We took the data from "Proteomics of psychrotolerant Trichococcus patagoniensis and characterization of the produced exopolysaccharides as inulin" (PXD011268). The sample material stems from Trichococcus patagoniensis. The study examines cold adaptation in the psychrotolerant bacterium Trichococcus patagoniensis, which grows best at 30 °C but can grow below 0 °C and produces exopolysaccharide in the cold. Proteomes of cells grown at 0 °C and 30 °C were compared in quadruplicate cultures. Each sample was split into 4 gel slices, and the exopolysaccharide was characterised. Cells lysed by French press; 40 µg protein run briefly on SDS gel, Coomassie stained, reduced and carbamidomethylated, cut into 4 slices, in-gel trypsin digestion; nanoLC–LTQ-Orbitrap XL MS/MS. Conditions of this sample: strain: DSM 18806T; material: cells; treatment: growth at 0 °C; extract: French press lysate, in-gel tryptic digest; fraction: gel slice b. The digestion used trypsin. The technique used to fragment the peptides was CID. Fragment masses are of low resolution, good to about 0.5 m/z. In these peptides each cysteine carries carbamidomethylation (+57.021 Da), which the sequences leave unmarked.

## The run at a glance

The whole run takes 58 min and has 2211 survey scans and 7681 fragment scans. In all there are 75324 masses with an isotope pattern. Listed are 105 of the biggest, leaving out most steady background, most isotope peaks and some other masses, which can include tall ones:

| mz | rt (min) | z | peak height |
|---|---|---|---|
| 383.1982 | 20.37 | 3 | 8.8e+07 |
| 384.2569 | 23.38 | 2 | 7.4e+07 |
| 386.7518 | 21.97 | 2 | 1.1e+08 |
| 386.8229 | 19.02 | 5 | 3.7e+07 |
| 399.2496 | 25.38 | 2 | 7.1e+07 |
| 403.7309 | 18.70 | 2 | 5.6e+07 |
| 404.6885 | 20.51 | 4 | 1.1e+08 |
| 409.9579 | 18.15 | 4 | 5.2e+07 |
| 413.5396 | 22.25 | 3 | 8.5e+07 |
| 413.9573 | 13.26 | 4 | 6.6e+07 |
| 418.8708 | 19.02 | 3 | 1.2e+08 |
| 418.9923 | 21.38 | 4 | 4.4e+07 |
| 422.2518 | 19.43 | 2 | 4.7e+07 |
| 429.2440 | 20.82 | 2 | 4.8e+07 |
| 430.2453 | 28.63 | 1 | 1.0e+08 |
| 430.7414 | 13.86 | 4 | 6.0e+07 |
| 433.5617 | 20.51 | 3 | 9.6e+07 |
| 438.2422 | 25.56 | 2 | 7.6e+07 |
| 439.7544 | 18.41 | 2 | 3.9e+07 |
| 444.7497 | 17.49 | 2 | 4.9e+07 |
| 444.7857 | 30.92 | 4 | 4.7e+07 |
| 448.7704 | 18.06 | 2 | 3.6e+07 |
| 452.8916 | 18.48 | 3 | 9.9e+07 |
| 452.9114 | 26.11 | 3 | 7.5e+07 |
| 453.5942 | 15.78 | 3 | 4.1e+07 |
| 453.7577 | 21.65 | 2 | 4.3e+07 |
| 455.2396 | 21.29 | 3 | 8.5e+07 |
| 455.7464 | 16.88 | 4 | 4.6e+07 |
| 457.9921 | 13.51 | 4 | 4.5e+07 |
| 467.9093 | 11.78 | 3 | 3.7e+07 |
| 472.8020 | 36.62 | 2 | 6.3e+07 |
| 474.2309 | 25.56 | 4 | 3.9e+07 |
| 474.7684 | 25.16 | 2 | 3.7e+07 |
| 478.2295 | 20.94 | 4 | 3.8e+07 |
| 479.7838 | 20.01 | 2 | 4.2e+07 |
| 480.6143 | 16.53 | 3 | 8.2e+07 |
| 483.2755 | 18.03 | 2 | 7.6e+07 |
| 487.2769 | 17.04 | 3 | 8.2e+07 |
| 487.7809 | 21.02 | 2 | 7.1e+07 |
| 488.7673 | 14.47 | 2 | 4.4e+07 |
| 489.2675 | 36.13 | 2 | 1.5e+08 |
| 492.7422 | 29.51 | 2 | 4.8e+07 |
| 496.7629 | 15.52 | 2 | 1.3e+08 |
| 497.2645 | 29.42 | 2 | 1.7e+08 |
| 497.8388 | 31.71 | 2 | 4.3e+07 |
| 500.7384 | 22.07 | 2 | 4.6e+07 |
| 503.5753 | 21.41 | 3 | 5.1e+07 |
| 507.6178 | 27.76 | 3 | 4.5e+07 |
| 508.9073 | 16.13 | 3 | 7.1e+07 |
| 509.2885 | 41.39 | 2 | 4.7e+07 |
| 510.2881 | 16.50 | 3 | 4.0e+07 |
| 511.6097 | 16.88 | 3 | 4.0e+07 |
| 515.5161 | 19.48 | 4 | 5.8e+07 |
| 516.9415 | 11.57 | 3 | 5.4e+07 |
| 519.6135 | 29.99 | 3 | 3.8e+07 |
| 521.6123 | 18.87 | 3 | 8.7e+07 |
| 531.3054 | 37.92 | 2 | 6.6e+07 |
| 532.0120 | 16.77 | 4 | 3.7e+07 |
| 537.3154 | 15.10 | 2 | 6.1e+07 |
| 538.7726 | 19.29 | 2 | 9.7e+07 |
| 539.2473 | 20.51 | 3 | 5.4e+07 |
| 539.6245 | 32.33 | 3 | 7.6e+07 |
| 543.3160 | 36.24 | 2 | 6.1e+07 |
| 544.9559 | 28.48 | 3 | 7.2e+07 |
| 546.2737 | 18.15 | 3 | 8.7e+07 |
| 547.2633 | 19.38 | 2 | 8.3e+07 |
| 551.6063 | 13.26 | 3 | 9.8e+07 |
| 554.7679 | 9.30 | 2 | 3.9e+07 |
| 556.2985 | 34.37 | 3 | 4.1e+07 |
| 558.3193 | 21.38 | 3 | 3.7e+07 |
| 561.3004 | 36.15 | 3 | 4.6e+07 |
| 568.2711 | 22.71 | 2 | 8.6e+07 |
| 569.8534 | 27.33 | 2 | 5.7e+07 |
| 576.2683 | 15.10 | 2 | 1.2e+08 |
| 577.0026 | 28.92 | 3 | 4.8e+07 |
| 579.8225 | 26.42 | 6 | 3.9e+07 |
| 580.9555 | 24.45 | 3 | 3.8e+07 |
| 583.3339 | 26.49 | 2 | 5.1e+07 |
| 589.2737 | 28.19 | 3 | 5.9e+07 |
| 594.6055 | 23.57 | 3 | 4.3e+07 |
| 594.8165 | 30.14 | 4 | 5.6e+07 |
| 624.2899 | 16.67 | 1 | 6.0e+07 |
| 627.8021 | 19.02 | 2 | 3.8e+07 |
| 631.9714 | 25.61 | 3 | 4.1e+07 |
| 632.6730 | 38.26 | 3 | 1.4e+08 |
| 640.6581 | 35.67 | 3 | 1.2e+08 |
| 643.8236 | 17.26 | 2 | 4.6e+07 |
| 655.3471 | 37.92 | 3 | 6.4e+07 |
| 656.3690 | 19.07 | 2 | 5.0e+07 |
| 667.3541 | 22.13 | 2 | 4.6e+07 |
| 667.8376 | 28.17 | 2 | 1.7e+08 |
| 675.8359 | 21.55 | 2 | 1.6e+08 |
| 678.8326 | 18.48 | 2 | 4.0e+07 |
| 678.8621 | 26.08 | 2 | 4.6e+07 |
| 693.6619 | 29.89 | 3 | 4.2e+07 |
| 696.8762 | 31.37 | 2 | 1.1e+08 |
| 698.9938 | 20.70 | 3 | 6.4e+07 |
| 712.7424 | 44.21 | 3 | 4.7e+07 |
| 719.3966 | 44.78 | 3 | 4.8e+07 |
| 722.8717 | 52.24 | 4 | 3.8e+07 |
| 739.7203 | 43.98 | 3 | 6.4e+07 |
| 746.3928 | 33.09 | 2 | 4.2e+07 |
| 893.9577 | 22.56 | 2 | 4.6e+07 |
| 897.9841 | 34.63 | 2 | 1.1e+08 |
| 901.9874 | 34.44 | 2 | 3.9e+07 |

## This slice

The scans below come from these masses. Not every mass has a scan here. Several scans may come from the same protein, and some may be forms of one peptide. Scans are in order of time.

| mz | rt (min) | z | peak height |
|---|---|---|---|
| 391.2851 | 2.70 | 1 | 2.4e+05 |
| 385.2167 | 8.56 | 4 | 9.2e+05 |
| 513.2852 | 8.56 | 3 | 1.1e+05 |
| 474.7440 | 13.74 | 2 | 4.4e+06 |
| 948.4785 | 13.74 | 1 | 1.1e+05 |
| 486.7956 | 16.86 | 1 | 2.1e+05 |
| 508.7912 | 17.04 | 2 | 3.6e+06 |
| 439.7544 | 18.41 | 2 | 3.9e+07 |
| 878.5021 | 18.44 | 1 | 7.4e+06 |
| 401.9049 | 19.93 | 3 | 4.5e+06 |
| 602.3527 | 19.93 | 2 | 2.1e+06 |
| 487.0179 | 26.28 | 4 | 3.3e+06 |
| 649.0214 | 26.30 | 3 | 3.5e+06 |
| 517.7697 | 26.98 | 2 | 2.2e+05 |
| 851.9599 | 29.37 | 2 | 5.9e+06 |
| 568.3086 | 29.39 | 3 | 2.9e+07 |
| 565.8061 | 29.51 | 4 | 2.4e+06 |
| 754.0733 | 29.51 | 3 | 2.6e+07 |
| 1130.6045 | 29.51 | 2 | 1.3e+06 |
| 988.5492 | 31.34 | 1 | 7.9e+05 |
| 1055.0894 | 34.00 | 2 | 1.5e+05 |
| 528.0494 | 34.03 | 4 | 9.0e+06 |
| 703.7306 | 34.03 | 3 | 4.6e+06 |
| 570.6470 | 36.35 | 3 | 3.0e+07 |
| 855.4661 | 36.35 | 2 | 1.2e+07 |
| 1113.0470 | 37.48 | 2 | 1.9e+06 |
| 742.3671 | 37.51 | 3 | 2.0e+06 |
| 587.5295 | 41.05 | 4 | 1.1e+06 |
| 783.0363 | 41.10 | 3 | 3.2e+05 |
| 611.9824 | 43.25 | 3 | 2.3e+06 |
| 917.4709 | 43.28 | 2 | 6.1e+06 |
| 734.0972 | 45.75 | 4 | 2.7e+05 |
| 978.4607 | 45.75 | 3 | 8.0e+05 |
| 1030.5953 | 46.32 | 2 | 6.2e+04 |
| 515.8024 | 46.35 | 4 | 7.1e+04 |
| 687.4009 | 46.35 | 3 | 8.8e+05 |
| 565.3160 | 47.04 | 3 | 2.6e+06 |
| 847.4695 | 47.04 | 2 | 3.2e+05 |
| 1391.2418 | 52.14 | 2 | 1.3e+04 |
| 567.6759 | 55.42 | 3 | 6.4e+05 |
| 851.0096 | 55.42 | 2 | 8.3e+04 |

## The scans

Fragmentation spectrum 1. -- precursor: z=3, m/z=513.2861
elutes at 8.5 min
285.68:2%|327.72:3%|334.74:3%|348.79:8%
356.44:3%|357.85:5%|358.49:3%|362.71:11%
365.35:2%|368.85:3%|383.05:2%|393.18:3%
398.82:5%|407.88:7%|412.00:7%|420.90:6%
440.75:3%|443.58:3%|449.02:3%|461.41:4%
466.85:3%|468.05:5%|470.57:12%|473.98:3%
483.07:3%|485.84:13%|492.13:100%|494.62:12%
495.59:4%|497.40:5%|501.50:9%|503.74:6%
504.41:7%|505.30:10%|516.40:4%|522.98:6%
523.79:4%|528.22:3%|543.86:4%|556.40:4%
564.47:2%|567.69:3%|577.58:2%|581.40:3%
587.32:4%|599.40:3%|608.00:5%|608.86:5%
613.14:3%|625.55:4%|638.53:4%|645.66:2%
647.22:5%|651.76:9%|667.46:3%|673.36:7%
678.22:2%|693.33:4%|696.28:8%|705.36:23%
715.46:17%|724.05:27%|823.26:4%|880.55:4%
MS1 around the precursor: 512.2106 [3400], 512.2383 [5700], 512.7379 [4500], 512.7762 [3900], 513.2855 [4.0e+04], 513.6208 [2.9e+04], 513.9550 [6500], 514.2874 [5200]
Top candidate: TGVRPNVVGM[Oxidation]HARK [90%]
Matched peaks: y6 (715.46) | b7^2 (362.71) | b10-H2O^2 or y9-H2O^2 (505.30) | b9 (880.55)

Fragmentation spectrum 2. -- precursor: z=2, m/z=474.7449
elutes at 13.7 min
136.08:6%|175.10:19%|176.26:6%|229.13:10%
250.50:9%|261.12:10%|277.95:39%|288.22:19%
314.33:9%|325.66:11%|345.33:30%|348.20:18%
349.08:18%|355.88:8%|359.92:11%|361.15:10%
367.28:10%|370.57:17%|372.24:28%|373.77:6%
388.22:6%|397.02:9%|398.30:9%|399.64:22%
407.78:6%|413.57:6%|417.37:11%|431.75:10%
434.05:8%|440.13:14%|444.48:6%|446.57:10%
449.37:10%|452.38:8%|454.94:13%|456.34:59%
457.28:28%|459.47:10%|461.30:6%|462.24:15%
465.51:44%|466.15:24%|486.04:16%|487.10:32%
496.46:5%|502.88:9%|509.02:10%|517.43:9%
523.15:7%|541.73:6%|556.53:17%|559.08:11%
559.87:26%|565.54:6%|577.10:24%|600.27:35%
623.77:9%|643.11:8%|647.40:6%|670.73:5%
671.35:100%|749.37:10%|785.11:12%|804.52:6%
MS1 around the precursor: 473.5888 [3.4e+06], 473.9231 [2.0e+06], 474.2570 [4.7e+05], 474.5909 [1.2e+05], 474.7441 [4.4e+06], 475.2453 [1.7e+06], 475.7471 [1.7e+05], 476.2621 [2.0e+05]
Top candidate: YNAIDPQK [99%]
Matched peaks: y6 (671.35) | precursor-H2O^2 (465.51) | b2 (277.95) | y5 (600.27) | y4 (487.10) | y3 (372.24) | b5 (577.10) | b4 (462.24) | b2-NH3 (261.12)

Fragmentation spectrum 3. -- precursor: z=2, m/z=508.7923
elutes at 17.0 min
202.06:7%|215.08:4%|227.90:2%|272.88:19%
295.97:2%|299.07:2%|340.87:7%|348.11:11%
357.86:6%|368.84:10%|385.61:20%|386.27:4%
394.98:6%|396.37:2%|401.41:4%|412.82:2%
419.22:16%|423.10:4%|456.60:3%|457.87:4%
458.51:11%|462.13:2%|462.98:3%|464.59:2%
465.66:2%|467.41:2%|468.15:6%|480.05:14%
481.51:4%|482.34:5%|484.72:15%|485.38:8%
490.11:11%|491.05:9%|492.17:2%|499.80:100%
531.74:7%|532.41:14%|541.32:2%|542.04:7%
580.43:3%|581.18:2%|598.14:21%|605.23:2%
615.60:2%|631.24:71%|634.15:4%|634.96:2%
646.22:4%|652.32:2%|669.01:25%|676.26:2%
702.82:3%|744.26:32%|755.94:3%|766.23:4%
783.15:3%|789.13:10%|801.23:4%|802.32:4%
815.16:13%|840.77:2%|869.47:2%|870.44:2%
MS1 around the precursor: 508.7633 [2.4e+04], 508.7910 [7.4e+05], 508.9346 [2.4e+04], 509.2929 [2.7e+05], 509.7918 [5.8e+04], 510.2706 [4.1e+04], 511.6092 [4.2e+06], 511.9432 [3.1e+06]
Top candidate: SNAIVLANSK [99%]
Matched peaks: precursor-H2O^2 (499.80) | y6 (631.24) | y7 (744.26) | b6 (598.14) | b3 (272.88) | y4 (419.22) | y5 (532.41) | y8 (815.16) | y3 (348.11) | b2 (202.06) | b5-NH3 (468.15) | b4 (386.27) | b8-NH3 (766.23)

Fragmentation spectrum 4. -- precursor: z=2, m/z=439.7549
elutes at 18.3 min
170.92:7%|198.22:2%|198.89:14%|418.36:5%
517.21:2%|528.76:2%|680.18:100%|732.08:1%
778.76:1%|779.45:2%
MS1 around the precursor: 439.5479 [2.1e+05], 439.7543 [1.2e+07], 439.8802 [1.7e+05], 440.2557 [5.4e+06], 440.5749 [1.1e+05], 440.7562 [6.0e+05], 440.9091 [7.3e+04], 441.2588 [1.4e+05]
Top candidate: VVYDAAIK [99%]
Matched peaks: y6 (680.18) | b2 (198.89) | a2 (170.92) | y7 (779.45) | y5 (517.21)

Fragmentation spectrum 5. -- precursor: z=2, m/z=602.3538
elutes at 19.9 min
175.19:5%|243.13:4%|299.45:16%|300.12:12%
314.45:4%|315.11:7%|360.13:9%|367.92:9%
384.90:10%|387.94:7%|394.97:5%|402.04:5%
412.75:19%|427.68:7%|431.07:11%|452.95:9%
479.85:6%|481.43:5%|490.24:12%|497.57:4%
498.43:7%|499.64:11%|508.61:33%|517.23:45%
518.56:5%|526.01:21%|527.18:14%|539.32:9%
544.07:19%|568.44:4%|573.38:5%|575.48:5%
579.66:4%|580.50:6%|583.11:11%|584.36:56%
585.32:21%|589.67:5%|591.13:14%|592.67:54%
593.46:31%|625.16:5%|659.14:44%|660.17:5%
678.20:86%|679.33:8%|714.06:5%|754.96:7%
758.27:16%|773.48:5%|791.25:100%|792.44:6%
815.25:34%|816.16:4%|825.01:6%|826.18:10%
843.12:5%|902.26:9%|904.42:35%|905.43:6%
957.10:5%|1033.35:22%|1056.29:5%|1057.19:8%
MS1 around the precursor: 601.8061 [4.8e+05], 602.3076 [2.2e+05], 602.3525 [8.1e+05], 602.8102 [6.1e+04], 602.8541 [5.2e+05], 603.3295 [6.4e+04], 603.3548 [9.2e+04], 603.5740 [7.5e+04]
Top candidate: GIEIISTGGTKK [99%]
Matched peaks: y8 (791.25) | y7 (678.20) | y10^2 (517.23) | y9 (904.42) | y10 (1033.35) | b5 (526.01) | y6 (591.13) | b3 (300.12) | y5 (490.24) | y9^2 (452.95) | y7 M+1 (679.33) | y8 M+1 (792.44) | y9 M+1 (905.43) | b7 (714.06) | b4-H2O (394.97)

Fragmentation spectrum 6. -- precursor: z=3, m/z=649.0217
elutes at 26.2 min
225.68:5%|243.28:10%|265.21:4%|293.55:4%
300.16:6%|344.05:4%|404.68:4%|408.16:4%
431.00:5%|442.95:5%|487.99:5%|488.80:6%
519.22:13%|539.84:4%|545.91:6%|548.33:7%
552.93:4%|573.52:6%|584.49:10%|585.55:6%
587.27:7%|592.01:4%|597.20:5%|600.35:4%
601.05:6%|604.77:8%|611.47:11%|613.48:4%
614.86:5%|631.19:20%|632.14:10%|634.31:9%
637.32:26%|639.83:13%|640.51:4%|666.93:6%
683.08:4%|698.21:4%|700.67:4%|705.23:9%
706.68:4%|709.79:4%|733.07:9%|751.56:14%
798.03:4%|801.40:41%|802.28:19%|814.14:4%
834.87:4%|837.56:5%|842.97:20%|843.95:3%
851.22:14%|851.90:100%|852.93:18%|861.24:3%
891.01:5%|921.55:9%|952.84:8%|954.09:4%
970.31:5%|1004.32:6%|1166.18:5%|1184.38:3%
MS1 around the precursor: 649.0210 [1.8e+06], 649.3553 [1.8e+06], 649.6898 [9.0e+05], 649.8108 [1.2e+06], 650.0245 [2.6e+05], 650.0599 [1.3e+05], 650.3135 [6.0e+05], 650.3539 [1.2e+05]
Top candidate: NKTVGIIEDNKVDQIMK [99%]
Matched peaks: y15^2 (851.90) | y14^2 (801.40) | y15-H2O^2 (842.97) | y4 (519.22) | b2 (243.28) | y6 (733.07) | b13-H2O^2 or b13-NH3^2 (705.23) | y5 (634.31) | y11^2 (666.93) | y9^2 (545.91) | b6 (613.48) | b3 (344.05)

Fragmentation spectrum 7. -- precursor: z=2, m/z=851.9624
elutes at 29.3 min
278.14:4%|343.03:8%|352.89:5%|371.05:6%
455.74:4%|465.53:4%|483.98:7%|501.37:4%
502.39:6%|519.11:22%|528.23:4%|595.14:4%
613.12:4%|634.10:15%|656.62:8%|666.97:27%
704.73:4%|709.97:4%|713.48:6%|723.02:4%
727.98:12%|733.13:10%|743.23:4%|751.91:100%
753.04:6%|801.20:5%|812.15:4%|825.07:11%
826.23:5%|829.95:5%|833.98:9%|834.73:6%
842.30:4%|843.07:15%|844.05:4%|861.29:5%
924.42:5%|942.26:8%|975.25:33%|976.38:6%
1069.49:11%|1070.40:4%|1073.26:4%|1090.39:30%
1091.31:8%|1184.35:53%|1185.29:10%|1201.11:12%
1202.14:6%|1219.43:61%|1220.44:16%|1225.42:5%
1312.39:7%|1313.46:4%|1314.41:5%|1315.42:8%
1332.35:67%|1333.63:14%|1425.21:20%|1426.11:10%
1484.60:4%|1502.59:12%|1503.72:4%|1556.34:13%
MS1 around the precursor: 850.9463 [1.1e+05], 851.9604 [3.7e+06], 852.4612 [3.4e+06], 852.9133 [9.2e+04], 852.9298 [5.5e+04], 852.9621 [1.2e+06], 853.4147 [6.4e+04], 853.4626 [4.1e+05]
Against scan 6, this peptide measures about 242.13 Da lighter. Shared peaks include that scan's y4, y5, y6, y11^2 and y14^2. Shifted by that mass: that scan's b6 to 371.05 (b4 here).
Top candidate: TVGIIEDNKVDQIMK [99%]
Matched peaks: y13^2 (751.91) | y11 (1332.35) | y10 (1219.43) | b11 (1184.35) | y8 (975.25) | y9 (1090.39) | y11^2 (666.97) | y4 (519.11) | y10 M+1 (1220.44) | y5 (634.10) | precursor-H2O^2 (843.07) | b14 (1556.34) | y13 (1502.59) | b7 (727.98) | b8-NH3 (825.07) | b10 (1069.49) | y6 (733.13) | b11 M+1 (1185.29) | a4 (343.03) | b12^2 (656.62) | y9 M+1 (1091.31) | y11-NH3 (1315.42) | a9 (942.26) | b12 (1312.39) | b5 (483.98) | y8 M+1 (976.38) | b4 (371.05) | y11-H2O (1314.41) | y7 (861.29) | b8-NH3 M+1 (826.23) | y14^2 (801.20) | b4-H2O (352.89) | y9-NH3 (1073.26) | b6-H2O (595.14) | b6 (613.12) | b8 (842.30) | b10 M+1 (1070.40) | b12 M+1 (1313.46) | y13 M+1 (1503.72) | y2 (278.14) | y13-H2O (1484.60)

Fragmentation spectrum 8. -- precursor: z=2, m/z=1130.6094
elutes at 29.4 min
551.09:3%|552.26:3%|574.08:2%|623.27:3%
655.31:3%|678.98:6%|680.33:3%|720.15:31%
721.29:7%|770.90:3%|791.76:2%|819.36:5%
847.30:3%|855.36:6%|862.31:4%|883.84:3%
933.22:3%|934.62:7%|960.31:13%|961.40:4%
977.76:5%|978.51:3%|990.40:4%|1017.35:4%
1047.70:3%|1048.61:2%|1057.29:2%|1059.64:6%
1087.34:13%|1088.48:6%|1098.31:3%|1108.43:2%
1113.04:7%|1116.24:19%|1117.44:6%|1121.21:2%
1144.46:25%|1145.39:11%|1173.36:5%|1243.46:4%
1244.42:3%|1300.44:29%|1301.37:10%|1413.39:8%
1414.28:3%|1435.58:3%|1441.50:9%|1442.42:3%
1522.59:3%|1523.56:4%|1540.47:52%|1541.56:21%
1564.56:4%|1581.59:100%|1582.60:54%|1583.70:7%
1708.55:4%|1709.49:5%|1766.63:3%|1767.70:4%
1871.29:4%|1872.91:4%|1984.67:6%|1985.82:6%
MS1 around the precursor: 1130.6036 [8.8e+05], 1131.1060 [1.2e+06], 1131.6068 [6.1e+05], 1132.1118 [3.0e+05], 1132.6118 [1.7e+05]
Top candidate: AAYSTGKPALGVGPGNVPAYIEK [99%]
Matched peaks: y16 (1581.59) | y16 M+1 (1582.60) | b17 (1540.47) | y6 (720.15) | y13 (1300.44) | y11 (1144.46) | b17 M+1 (1541.56) | b12 (1116.24) | b10 (960.31) | y10 (1087.34) | y11 M+1 (1145.39) | y13 M+1 (1301.37) | b16 (1441.50) | y14 (1413.39) | y6 M+1 (721.29) | b12 M+1 (1117.44) | b21 (1984.67) | y10 M+1 (1088.48) | b21 M+1 (1985.82) | b7 (678.98) | b13 (1173.36) | y20^2 (977.76) | b17-NH3 (1523.56) | b10 M+1 (961.40) | y12 (1243.46) | y16-NH3 (1564.56) | b11 (1017.35) | b19 (1708.55) | y9 (990.40) | y4 (552.26) | y12 M+1 (1244.42) | b9 (847.30) | b6 (551.09) | b12-H2O (1098.31) | y18^2 (883.84) | y5 (623.27) | y14 M+1 (1414.28) | b17-H2O (1522.59) | b16 M+1 (1442.42) | y18 (1766.63) | y8 (933.22)

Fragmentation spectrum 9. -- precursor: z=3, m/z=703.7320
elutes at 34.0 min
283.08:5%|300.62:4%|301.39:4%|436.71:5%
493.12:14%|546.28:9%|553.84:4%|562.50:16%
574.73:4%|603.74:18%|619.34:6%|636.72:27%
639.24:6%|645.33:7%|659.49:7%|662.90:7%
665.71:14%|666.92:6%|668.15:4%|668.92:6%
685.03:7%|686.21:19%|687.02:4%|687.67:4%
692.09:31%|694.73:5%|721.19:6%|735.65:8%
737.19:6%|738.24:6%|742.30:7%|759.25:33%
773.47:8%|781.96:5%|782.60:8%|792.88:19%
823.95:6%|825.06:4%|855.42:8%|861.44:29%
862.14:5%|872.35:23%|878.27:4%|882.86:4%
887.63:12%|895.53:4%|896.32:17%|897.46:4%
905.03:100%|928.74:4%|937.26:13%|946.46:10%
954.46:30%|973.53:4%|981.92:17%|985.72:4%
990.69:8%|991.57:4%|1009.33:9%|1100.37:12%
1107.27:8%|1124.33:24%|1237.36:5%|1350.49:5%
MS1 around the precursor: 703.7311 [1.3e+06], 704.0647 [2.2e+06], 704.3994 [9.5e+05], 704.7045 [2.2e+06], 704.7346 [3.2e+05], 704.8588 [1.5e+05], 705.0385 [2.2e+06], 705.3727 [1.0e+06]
Top candidate: NSVSHNVSALDLLNVKTVAK [99%]
Matched peaks: y17^2 (905.03) | y7 (759.25) | y18^2 (954.46) | y16^2 (861.44) | y18^3 (636.72) | b11 (1124.33) | y8 (872.35) | y15^2 (792.88) | y13^2 (686.21) | y17^3 (603.74) | b19^2 (981.92) | b11^2 (562.50) | y9^2 (493.12) | y19^3 (665.71) | b18-H2O^2 (937.26) | y10 (1100.37) | b18^2 (946.46) | y5 (546.28) | b10 (1009.33) | y8-NH3 (855.42) | b15^2 (782.60) | y14^2 (735.65) | y6 (645.33) | y7-NH3 (742.30) | b12^2 (619.34) | b7-NH3 (721.19) | b6 (639.24) | y8^2 (436.71) | b12 (1237.36) | b13 (1350.49) | b9-H2O (878.27)

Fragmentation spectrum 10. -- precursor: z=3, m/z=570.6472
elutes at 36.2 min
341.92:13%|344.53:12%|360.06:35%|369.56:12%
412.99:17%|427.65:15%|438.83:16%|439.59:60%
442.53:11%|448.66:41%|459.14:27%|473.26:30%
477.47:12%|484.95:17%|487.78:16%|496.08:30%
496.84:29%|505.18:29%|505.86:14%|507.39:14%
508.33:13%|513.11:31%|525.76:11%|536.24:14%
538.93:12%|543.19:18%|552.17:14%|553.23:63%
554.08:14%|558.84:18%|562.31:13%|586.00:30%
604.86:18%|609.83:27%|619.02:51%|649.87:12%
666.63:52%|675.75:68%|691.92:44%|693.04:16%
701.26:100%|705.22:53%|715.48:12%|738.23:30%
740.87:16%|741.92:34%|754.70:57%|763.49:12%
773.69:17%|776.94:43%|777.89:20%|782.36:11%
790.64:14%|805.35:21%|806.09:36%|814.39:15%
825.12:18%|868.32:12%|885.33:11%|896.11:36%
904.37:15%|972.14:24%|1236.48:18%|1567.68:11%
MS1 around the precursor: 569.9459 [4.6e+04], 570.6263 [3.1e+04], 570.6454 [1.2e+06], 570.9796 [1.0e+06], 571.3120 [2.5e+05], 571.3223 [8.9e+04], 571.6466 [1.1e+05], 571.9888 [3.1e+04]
Against scan 9, this peptide measures about 399.25 Da lighter. Shared peaks include scan 9's b12^2 and b15^2. Shifted by that mass, divided by the ion's charge: that scan's y7 to 360.06 (y3 here), y8 to 473.26 (y4 here), y10 to 701.26 (y6 here), y14^2 to 536.24 (y10^2 here), y17^2 to 705.22 (y13^2 here).
Top candidate: NSVSHNVSALDLLNVK [99%]
Matched peaks: y6 (701.26) | b13^2 (675.75) | b9-H2O^2 (439.59) | y14^2 (754.70) | y13^2 (705.22) | b12^2 (619.02) | b9^2 (448.66) | b9 (896.11) | y3 (360.06) | y5 (586.00) | b10-H2O^2 (496.08) | y4 (473.26) | b7 (738.23) | b10^2 (505.18) | b8 (825.12) | b8^2 (412.99) | y7 (814.39) | y10^2 (536.24) | b7^2 (369.56) | b15^2 (782.36) | y8 (885.33)

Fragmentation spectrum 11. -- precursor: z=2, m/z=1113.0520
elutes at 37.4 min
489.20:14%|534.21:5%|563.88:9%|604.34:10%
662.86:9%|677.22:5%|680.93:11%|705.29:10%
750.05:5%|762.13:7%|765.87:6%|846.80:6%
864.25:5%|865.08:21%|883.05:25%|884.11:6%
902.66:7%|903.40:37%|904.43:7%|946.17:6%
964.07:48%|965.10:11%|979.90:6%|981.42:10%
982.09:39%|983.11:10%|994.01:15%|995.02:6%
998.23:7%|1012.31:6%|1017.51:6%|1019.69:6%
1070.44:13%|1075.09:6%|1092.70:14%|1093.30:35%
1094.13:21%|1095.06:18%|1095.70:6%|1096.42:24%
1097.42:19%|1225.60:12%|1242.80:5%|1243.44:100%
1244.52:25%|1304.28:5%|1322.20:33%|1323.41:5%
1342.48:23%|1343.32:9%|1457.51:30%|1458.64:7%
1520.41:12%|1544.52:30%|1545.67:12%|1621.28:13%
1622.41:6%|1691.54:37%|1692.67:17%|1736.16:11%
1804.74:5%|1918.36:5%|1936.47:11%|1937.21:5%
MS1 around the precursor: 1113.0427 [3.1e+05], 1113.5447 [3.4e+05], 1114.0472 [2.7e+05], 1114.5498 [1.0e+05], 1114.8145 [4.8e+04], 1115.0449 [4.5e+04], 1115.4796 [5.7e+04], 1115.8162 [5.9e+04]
Top candidate: VSYAIFSDVEPNPTTDTVNR [99%]
Matched peaks: y11 (1243.44) | b9 (982.09) | y8 (903.40) | y15 (1691.54) | b10-H2O (1093.30) | b12 (1322.20) | y14 (1544.52) | y13 (1457.51) | y11 M+1 (1244.52) | b8 (883.05) | y10-H2O (1096.42) | y12 (1342.48) | b8-H2O (865.08) | b10-H2O M+1 (1094.13) | y10-H2O M+1 (1097.42) | y15 M+1 (1692.67) | y4 (489.20) | b14 (1520.41) | y14 M+1 (1545.67) | b18 (1936.47) | b6 (680.93) | y5 (604.34) | b9 M+1 (983.11) | y6 (705.29) | y12 M+1 (1343.32) | y12-H2O^2 or b6-H2O (662.86) | y13 M+1 (1458.64) | y8 M+1 (904.43) | y16^2 (902.66) | b8 M+1 (884.11) | y18^2 (1019.69) | y9 (1017.51) | b7-H2O (750.05) | y16 (1804.74) | b5 (534.21) | b12-H2O (1304.28)

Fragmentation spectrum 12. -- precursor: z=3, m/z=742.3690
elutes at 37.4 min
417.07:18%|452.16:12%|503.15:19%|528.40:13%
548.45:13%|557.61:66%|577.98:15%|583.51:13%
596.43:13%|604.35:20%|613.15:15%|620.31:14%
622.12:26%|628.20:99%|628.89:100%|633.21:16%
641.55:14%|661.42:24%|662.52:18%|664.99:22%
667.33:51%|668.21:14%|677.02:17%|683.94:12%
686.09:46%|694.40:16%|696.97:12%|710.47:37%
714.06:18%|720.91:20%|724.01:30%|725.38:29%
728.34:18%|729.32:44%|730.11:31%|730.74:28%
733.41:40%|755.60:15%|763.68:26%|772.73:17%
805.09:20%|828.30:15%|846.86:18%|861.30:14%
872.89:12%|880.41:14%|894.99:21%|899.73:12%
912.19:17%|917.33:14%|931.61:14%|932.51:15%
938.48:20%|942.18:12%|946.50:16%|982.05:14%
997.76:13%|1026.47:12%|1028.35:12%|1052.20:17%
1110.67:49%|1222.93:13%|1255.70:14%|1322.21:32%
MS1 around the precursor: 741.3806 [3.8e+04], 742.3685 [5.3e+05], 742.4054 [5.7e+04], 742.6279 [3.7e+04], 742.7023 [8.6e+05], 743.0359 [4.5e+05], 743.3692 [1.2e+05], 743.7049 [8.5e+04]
Top candidate: VSYAIFSDVEPNPTTDTVNR [90%]
Matched peaks: y10^2 (557.61) | y13^2 (729.32) | b13^2 (710.47) | y17^2 (938.48) | y5 (604.35) | y15^2 (846.86) | y14^2 (772.73)

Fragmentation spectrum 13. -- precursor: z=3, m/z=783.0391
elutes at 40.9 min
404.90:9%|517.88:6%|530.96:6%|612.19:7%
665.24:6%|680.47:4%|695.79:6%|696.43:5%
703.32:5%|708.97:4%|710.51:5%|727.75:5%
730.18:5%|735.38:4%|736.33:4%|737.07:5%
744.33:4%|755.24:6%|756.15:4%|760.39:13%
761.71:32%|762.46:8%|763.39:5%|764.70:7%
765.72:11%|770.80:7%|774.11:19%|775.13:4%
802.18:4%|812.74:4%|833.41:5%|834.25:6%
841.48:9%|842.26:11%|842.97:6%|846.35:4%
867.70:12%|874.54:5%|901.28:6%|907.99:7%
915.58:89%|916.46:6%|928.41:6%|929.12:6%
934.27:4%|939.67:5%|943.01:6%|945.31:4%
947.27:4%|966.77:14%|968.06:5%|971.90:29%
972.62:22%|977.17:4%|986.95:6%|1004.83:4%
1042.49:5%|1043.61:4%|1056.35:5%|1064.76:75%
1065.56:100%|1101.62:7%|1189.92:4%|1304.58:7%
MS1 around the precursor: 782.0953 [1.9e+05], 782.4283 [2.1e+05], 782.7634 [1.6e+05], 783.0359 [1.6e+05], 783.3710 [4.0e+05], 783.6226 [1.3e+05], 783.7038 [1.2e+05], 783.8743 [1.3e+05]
Top candidate: AM[Oxidation]WLFYEHPESDFFGAKQK [99%]
Matched peaks: y15^2 (915.58) | y17^2 (1064.76) | b12^2 (761.71) | y16^2 (971.90) | y13^2 (760.39) | y14^2 (842.26) | b5 (665.24)

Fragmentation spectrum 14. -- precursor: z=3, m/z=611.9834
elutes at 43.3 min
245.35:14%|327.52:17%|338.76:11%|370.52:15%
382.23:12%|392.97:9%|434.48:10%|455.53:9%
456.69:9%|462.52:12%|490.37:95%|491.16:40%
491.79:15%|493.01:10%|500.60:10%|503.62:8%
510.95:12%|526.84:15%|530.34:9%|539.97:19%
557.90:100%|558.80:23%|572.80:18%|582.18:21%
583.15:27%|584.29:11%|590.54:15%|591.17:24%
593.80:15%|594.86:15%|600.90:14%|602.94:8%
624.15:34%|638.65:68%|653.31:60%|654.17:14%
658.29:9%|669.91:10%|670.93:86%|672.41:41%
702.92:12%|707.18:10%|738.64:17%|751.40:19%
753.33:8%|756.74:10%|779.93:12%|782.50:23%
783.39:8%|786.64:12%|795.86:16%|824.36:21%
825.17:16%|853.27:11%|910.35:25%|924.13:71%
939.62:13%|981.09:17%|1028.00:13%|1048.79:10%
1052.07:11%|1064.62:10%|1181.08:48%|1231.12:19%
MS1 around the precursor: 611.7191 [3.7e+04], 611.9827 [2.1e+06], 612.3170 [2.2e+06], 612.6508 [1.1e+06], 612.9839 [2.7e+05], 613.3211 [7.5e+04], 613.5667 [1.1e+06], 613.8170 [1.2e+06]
Top candidate: MLIAELPGVGAEYPMSR [99%]
Matched peaks: b5 (557.90) | b6 (670.93) | b9 (924.13) | y12^2 (638.65) | b13^2 (672.41) | y8 (910.35) | b12^2 (591.17) | b5 M+1 (558.80) | y11^2 or b12-H2O^2 (582.18) | b5-H2O (539.97) | b10 (981.09) | y14^2 (738.64) | b11^2 (526.84) | b9^2 (462.52) | y7 (853.27) | y3 (392.97) | y8^2 (455.53)

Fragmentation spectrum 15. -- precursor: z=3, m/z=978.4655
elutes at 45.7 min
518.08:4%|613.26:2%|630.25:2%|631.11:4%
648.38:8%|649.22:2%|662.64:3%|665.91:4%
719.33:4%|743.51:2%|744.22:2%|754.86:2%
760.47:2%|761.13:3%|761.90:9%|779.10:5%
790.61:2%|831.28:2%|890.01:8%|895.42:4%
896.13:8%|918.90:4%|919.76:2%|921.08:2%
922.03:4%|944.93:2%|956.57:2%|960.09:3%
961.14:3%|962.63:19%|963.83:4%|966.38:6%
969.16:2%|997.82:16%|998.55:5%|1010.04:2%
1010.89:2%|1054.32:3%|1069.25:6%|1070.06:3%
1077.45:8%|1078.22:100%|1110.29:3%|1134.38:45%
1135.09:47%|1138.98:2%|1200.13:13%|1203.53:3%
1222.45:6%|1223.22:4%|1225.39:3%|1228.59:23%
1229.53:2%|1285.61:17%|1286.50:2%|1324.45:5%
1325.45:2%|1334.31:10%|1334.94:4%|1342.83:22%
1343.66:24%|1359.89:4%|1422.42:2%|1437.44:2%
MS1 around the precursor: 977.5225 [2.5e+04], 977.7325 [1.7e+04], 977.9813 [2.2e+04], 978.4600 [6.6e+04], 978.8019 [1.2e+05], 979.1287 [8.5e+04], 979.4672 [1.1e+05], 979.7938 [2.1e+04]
Top candidate: TFDNGMICASEQAAIVDSEIYDEVKK [99%]
Matched peaks: y19^2 (1078.22) | y20^2 (1134.38) | y22^2 (1228.59) | y24^2 (1342.83) | y17^2 (962.63) | y23^2 (1285.61) | y18^2 (997.82) | y21^2 (1200.13) | y24-H2O^2 (1334.31) | y24^3 (896.13) | b20^2 (1077.45) | y16^2 (918.90) | y14^2 (790.61)

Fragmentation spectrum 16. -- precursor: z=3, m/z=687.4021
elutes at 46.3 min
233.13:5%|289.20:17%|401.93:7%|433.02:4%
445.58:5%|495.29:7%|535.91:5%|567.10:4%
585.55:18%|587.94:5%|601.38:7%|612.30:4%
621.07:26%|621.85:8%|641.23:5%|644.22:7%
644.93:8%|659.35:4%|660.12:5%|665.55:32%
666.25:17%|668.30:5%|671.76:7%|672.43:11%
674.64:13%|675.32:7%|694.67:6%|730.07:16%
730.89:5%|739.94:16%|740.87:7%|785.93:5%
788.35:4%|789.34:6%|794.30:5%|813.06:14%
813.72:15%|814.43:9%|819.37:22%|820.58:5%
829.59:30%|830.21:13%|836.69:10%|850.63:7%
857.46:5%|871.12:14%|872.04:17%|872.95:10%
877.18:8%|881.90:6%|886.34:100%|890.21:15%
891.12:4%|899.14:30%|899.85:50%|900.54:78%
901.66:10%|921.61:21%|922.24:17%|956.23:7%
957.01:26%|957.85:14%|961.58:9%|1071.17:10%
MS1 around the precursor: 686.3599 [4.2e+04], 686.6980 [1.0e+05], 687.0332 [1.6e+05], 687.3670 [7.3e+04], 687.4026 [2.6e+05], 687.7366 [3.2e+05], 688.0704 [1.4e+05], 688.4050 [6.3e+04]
Top candidate: ALISVSDKTGVVAFAQALAAK [99%]
Matched peaks: b18^2 (886.34) | y8 (819.37) | y3 (289.20) | b19^2 (922.24) | b17^2 (830.21) | y7 (672.43) | b8 (814.43) | y10^2 (495.29) | y6 (601.38) | y18^2 (881.90) | b7-H2O (668.30)

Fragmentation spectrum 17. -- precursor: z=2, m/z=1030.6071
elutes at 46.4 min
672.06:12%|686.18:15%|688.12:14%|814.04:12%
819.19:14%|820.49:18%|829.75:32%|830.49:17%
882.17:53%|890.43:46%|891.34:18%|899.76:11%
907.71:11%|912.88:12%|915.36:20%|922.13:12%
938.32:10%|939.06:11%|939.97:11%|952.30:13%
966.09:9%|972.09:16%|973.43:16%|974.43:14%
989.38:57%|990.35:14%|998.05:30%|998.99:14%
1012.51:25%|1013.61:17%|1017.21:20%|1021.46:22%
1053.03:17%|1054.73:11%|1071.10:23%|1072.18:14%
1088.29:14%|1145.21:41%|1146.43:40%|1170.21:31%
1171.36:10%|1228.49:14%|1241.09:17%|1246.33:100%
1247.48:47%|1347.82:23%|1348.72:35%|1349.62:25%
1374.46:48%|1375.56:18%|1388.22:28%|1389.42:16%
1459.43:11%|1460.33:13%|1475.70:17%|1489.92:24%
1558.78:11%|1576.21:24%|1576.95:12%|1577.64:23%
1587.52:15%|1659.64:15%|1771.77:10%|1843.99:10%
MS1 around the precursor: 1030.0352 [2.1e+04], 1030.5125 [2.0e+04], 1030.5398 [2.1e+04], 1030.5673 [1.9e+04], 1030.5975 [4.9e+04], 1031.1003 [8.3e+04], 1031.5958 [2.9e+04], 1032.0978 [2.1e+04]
Same neutral mass as scan 16, in a different charge state and at about the same time. Recurring here: that scan's b8, b17^2, y7, y8 and y18^2.
Top candidate: ALISVSDKTGVVAFAQALAAK [90%]
Matched peaks: y13 (1246.33) | y10 (989.38) | y18^2 (882.17) | y14 (1374.46) | y13 M+1 (1247.48) | y9 (890.43) | y12 (1145.21) | b17^2 (829.75) | b12 (1170.21) | precursor-H2O^2 (1021.46) | b9 (915.36) | y9 M+1 (891.34) | y14 M+1 (1375.56) | b16 (1587.52) | b7 (686.18) | y13-H2O (1228.49) | y11 (1088.29) | y8 (819.19) | y10 M+1 (990.35) | b8 (814.04) | y7 (672.06) | b15 (1459.43) | y19^2 (938.32) | b12 M+1 (1171.36) | b18 (1771.77)

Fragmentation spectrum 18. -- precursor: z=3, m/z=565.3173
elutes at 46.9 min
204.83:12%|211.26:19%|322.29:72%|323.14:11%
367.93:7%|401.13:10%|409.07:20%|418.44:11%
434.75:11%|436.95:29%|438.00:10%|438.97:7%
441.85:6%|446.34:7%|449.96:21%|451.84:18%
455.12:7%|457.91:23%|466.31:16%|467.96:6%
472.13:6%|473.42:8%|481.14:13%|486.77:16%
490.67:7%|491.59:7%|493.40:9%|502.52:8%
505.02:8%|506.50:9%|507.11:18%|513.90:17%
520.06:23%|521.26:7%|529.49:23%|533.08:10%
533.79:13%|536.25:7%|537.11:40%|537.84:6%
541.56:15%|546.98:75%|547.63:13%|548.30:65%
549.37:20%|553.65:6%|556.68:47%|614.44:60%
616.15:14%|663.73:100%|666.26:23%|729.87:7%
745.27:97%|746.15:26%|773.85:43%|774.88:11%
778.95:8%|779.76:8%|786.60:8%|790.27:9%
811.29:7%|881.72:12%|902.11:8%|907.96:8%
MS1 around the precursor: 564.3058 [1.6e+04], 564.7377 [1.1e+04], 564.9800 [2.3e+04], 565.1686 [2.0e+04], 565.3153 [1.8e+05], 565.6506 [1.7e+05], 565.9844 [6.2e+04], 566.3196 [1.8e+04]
Top candidate: FGYVDVVIEQLKQR [99%]
Matched peaks: y11^2 (663.73) | y12^2 (745.27) | y10^2 (614.44) | y9^2 (556.68) | y13^2 (773.85) | y7^2 (457.91)

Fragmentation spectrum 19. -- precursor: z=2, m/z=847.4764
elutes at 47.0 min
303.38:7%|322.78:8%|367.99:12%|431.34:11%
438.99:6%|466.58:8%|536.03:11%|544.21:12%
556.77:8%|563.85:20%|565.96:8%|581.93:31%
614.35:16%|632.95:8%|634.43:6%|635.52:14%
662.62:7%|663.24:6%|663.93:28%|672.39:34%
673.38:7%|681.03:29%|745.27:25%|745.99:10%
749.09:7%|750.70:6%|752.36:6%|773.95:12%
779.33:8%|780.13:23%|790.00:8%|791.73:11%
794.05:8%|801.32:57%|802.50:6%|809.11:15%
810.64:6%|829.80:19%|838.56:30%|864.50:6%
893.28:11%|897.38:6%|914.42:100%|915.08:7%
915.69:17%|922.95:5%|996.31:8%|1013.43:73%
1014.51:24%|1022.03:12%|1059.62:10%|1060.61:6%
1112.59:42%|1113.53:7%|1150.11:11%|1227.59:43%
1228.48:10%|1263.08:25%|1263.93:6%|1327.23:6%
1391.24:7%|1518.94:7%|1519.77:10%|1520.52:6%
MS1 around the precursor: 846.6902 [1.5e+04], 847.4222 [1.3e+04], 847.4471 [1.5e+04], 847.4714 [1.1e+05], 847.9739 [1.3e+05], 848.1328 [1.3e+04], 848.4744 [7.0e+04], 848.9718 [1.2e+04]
The same neutral mass as scan 18, in a different charge state and at about the same time. Shared peaks include that scan's y9^2, y10^2, y11^2, y12^2 and y13^2.
Top candidate: FGYVDVVIEQLKQR [99%]
Matched peaks: y7 (914.42) | y8 (1013.43) | y6 (801.32) | y10 (1227.59) | y9 (1112.59) | y5 (672.39) | b5 (581.93) | precursor-H2O^2 (838.56) | y11^2 (663.93) | y12^2 (745.27) | y8 M+1 (1014.51) | b7 (780.13) | y10^2 (614.35) | y13^2 (773.95) | b3 (367.99) | y4 (544.21) | b8 (893.28) | y10 M+1 (1228.48) | b13 (1519.77) | y9^2 (556.77) | y9 M+1 (1113.53) | y5 M+1 (673.38) | a4 (438.99) | b6-H2O (663.24) | y6 M+1 (802.50) | y7-NH3 (897.38)

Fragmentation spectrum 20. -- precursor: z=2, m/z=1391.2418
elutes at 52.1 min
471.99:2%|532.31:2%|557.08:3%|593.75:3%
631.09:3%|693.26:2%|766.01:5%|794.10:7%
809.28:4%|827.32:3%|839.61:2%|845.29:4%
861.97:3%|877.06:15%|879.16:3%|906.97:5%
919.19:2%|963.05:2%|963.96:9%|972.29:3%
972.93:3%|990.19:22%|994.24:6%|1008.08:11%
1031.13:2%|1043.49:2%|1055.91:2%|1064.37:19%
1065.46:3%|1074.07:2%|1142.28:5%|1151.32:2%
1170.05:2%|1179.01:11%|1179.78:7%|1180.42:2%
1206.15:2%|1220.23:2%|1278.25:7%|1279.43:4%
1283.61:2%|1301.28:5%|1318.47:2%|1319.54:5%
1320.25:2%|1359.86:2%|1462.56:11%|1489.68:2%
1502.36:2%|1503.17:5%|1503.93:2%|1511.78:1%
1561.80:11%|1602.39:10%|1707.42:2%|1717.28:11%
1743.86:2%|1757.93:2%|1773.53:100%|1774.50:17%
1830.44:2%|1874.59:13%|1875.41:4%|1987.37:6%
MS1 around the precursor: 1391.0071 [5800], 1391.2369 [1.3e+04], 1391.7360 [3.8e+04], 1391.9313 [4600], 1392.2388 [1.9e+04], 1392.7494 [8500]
Top candidate: YPLADYALTPDVAIVDPQFVYSVPK [90%]
Matched peaks: y16 (1773.53) | b9-H2O (990.19) | y9 (1064.37) | y16 M+1 (1774.50) | y17 (1874.59) | b9 (1008.08) | y13 (1462.56) | y14 (1561.80) | b15 (1602.39) | b7 (794.10) | y11 (1278.25) | y18^2 (994.24) | a7 (766.01) | b12 (1319.54) | b8 (906.97) | b12-H2O (1301.28) | y17 M+1 (1875.41) | y11 M+1 (1279.43) | a8 (879.16) | y9 M+1 (1065.46) | b11 (1220.23)

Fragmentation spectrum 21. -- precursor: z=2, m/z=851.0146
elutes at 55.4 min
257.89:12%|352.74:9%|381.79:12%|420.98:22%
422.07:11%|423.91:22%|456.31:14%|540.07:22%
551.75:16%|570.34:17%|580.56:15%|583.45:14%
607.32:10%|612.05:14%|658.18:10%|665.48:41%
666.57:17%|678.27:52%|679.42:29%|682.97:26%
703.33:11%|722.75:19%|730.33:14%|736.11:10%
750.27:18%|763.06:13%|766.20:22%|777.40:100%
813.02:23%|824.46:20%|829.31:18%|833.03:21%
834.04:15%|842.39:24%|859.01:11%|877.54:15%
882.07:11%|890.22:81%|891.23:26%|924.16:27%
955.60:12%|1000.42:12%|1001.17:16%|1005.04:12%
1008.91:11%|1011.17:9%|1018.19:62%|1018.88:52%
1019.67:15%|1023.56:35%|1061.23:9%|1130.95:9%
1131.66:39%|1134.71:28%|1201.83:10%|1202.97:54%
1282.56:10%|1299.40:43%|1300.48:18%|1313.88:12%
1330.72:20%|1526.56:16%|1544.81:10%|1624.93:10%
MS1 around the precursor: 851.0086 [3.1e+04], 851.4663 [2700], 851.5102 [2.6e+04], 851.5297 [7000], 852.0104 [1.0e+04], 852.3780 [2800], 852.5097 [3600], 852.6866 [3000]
Top candidate: GLSLQAIKLVFENLR [99%]
Matched peaks: y6 (777.40) | y7 (890.22) | y8 (1018.19) | y10 (1202.97) | y5 (678.27) | b12 (1299.40) | b7-H2O or y11^2 (665.48) | y9 (1131.66) | b10 (1023.56) | y5 M+1 (679.42) | y7 M+1 (891.23) | y13^2 (766.20) | y11 (1330.72) | b12 M+1 (1300.48) | b6 (570.34) | y8-H2O (1000.42) | b3 (257.89) | b12-NH3 (1282.56)

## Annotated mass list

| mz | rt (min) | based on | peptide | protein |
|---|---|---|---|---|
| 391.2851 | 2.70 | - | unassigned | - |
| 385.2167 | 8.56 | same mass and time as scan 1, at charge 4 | TGVRPNVVGM[Oxidation]HARK | Aldehyde-alcohol dehydrogenase (A0A2T5I843) |
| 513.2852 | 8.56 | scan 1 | TGVRPNVVGM[Oxidation]HARK | Aldehyde-alcohol dehydrogenase (A0A2T5I843) |
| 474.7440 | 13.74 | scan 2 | YNAIDPQK | Aldehyde-alcohol dehydrogenase (A0A2T5I843) |
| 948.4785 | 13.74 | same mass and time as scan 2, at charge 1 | YNAIDPQK | Aldehyde-alcohol dehydrogenase (A0A2T5I843) |
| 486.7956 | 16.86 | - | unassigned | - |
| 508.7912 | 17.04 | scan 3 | SNAIVLANSK | purH |
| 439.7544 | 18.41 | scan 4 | VVYDAAIK | Aldehyde-alcohol dehydrogenase (A0A2T5I843) |
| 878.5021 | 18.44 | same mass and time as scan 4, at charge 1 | VVYDAAIK | Aldehyde-alcohol dehydrogenase (A0A2T5I843) |
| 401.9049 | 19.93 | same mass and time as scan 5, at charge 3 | GIEIISTGGTKK | purH |
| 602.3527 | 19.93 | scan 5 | GIEIISTGGTKK | purH |
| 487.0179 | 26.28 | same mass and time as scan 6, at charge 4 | NKTVGIIEDNKVDQIMK | Aldehyde-alcohol dehydrogenase (A0A2T5I843) |
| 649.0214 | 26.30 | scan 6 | NKTVGIIEDNKVDQIMK | Aldehyde-alcohol dehydrogenase (A0A2T5I843) |
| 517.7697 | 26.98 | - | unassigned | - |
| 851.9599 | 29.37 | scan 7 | TVGIIEDNKVDQIMK | Aldehyde-alcohol dehydrogenase (A0A2T5I843) |
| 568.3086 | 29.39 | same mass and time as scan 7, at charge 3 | TVGIIEDNKVDQIMK | Aldehyde-alcohol dehydrogenase (A0A2T5I843) |
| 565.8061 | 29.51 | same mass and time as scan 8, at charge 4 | AAYSTGKPALGVGPGNVPAYIEK | Aldehyde-alcohol dehydrogenase (A0A2T5I843) |
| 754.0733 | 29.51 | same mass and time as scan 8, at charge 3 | AAYSTGKPALGVGPGNVPAYIEK | Aldehyde-alcohol dehydrogenase (A0A2T5I843) |
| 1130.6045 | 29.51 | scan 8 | AAYSTGKPALGVGPGNVPAYIEK | Aldehyde-alcohol dehydrogenase (A0A2T5I843) |
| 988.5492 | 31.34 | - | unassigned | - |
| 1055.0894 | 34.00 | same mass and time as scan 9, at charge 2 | NSVSHNVSALDLLNVKTVAK | Aldehyde-alcohol dehydrogenase (A0A2T5I843) |
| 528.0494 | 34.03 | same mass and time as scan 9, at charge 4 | NSVSHNVSALDLLNVKTVAK | Aldehyde-alcohol dehydrogenase (A0A2T5I843) |
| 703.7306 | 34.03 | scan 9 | NSVSHNVSALDLLNVKTVAK | Aldehyde-alcohol dehydrogenase (A0A2T5I843) |
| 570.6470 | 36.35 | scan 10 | NSVSHNVSALDLLNVK | Aldehyde-alcohol dehydrogenase (A0A2T5I843) |
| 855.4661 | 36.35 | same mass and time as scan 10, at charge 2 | NSVSHNVSALDLLNVK | Aldehyde-alcohol dehydrogenase (A0A2T5I843) |
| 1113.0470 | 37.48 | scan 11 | VSYAIFSDVEPNPTTDTVNR | Aldehyde-alcohol dehydrogenase (A0A2T5I843) |
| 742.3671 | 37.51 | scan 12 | VSYAIFSDVEPNPTTDTVNR | Aldehyde-alcohol dehydrogenase (A0A2T5I843) |
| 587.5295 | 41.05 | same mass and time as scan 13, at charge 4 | AM[Oxidation]WLFYEHPESDFFGAKQK | Aldehyde-alcohol dehydrogenase (A0A2T5I843) |
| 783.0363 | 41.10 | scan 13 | AM[Oxidation]WLFYEHPESDFFGAKQK | Aldehyde-alcohol dehydrogenase (A0A2T5I843) |
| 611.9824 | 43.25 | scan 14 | MLIAELPGVGAEYPMSR | Aldehyde-alcohol dehydrogenase (A0A2T5I843) |
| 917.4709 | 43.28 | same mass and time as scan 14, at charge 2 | MLIAELPGVGAEYPMSR | Aldehyde-alcohol dehydrogenase (A0A2T5I843) |
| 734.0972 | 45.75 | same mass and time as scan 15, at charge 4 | TFDNGMICASEQAAIVDSEIYDEVKK | Aldehyde-alcohol dehydrogenase (A0A2T5I843) |
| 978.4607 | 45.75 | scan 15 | TFDNGMICASEQAAIVDSEIYDEVKK | Aldehyde-alcohol dehydrogenase (A0A2T5I843) |
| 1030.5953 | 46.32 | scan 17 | ALISVSDKTGVVAFAQALAAK | purH |
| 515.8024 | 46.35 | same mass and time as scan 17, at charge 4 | ALISVSDKTGVVAFAQALAAK | purH |
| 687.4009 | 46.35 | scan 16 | ALISVSDKTGVVAFAQALAAK | purH |
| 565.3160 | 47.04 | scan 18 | FGYVDVVIEQLKQR | Aldehyde-alcohol dehydrogenase (A0A2T5I843) |
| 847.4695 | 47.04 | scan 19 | FGYVDVVIEQLKQR | Aldehyde-alcohol dehydrogenase (A0A2T5I843) |
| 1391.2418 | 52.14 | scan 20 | YPLADYALTPDVAIVDPQFVYSVPK | Aldehyde-alcohol dehydrogenase (A0A2T5I843) |
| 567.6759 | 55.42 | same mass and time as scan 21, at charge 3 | GLSLQAIKLVFENLR | Aldehyde-alcohol dehydrogenase (A0A2T5I843) |
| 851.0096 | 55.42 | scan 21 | GLSLQAIKLVFENLR | Aldehyde-alcohol dehydrogenase (A0A2T5I843) |

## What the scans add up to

- Scans 1, 2, 4, 6, 7, 8, 9, 10, 11, 12, 13, 14, 15, 18, 19, 20 and 21: 15 peptides of Aldehyde-alcohol dehydrogenase (C8U37_1337, A0A2T5I843). These scans cover residues 95-111, 164-171, 213-235, 251-276, 304-317, 332-348, 437-456, 500-513, 517-536, 563-581, 628-652, 681-695 and 757-764 of its 867 residues.
- Scans 3, 5, 16 and 17: 3 peptides of Bifunctional purine biosynthesis protein PurH (purH, A0A2T5III6). These scans cover residues 4-36 and 414-423 of its 513 residues.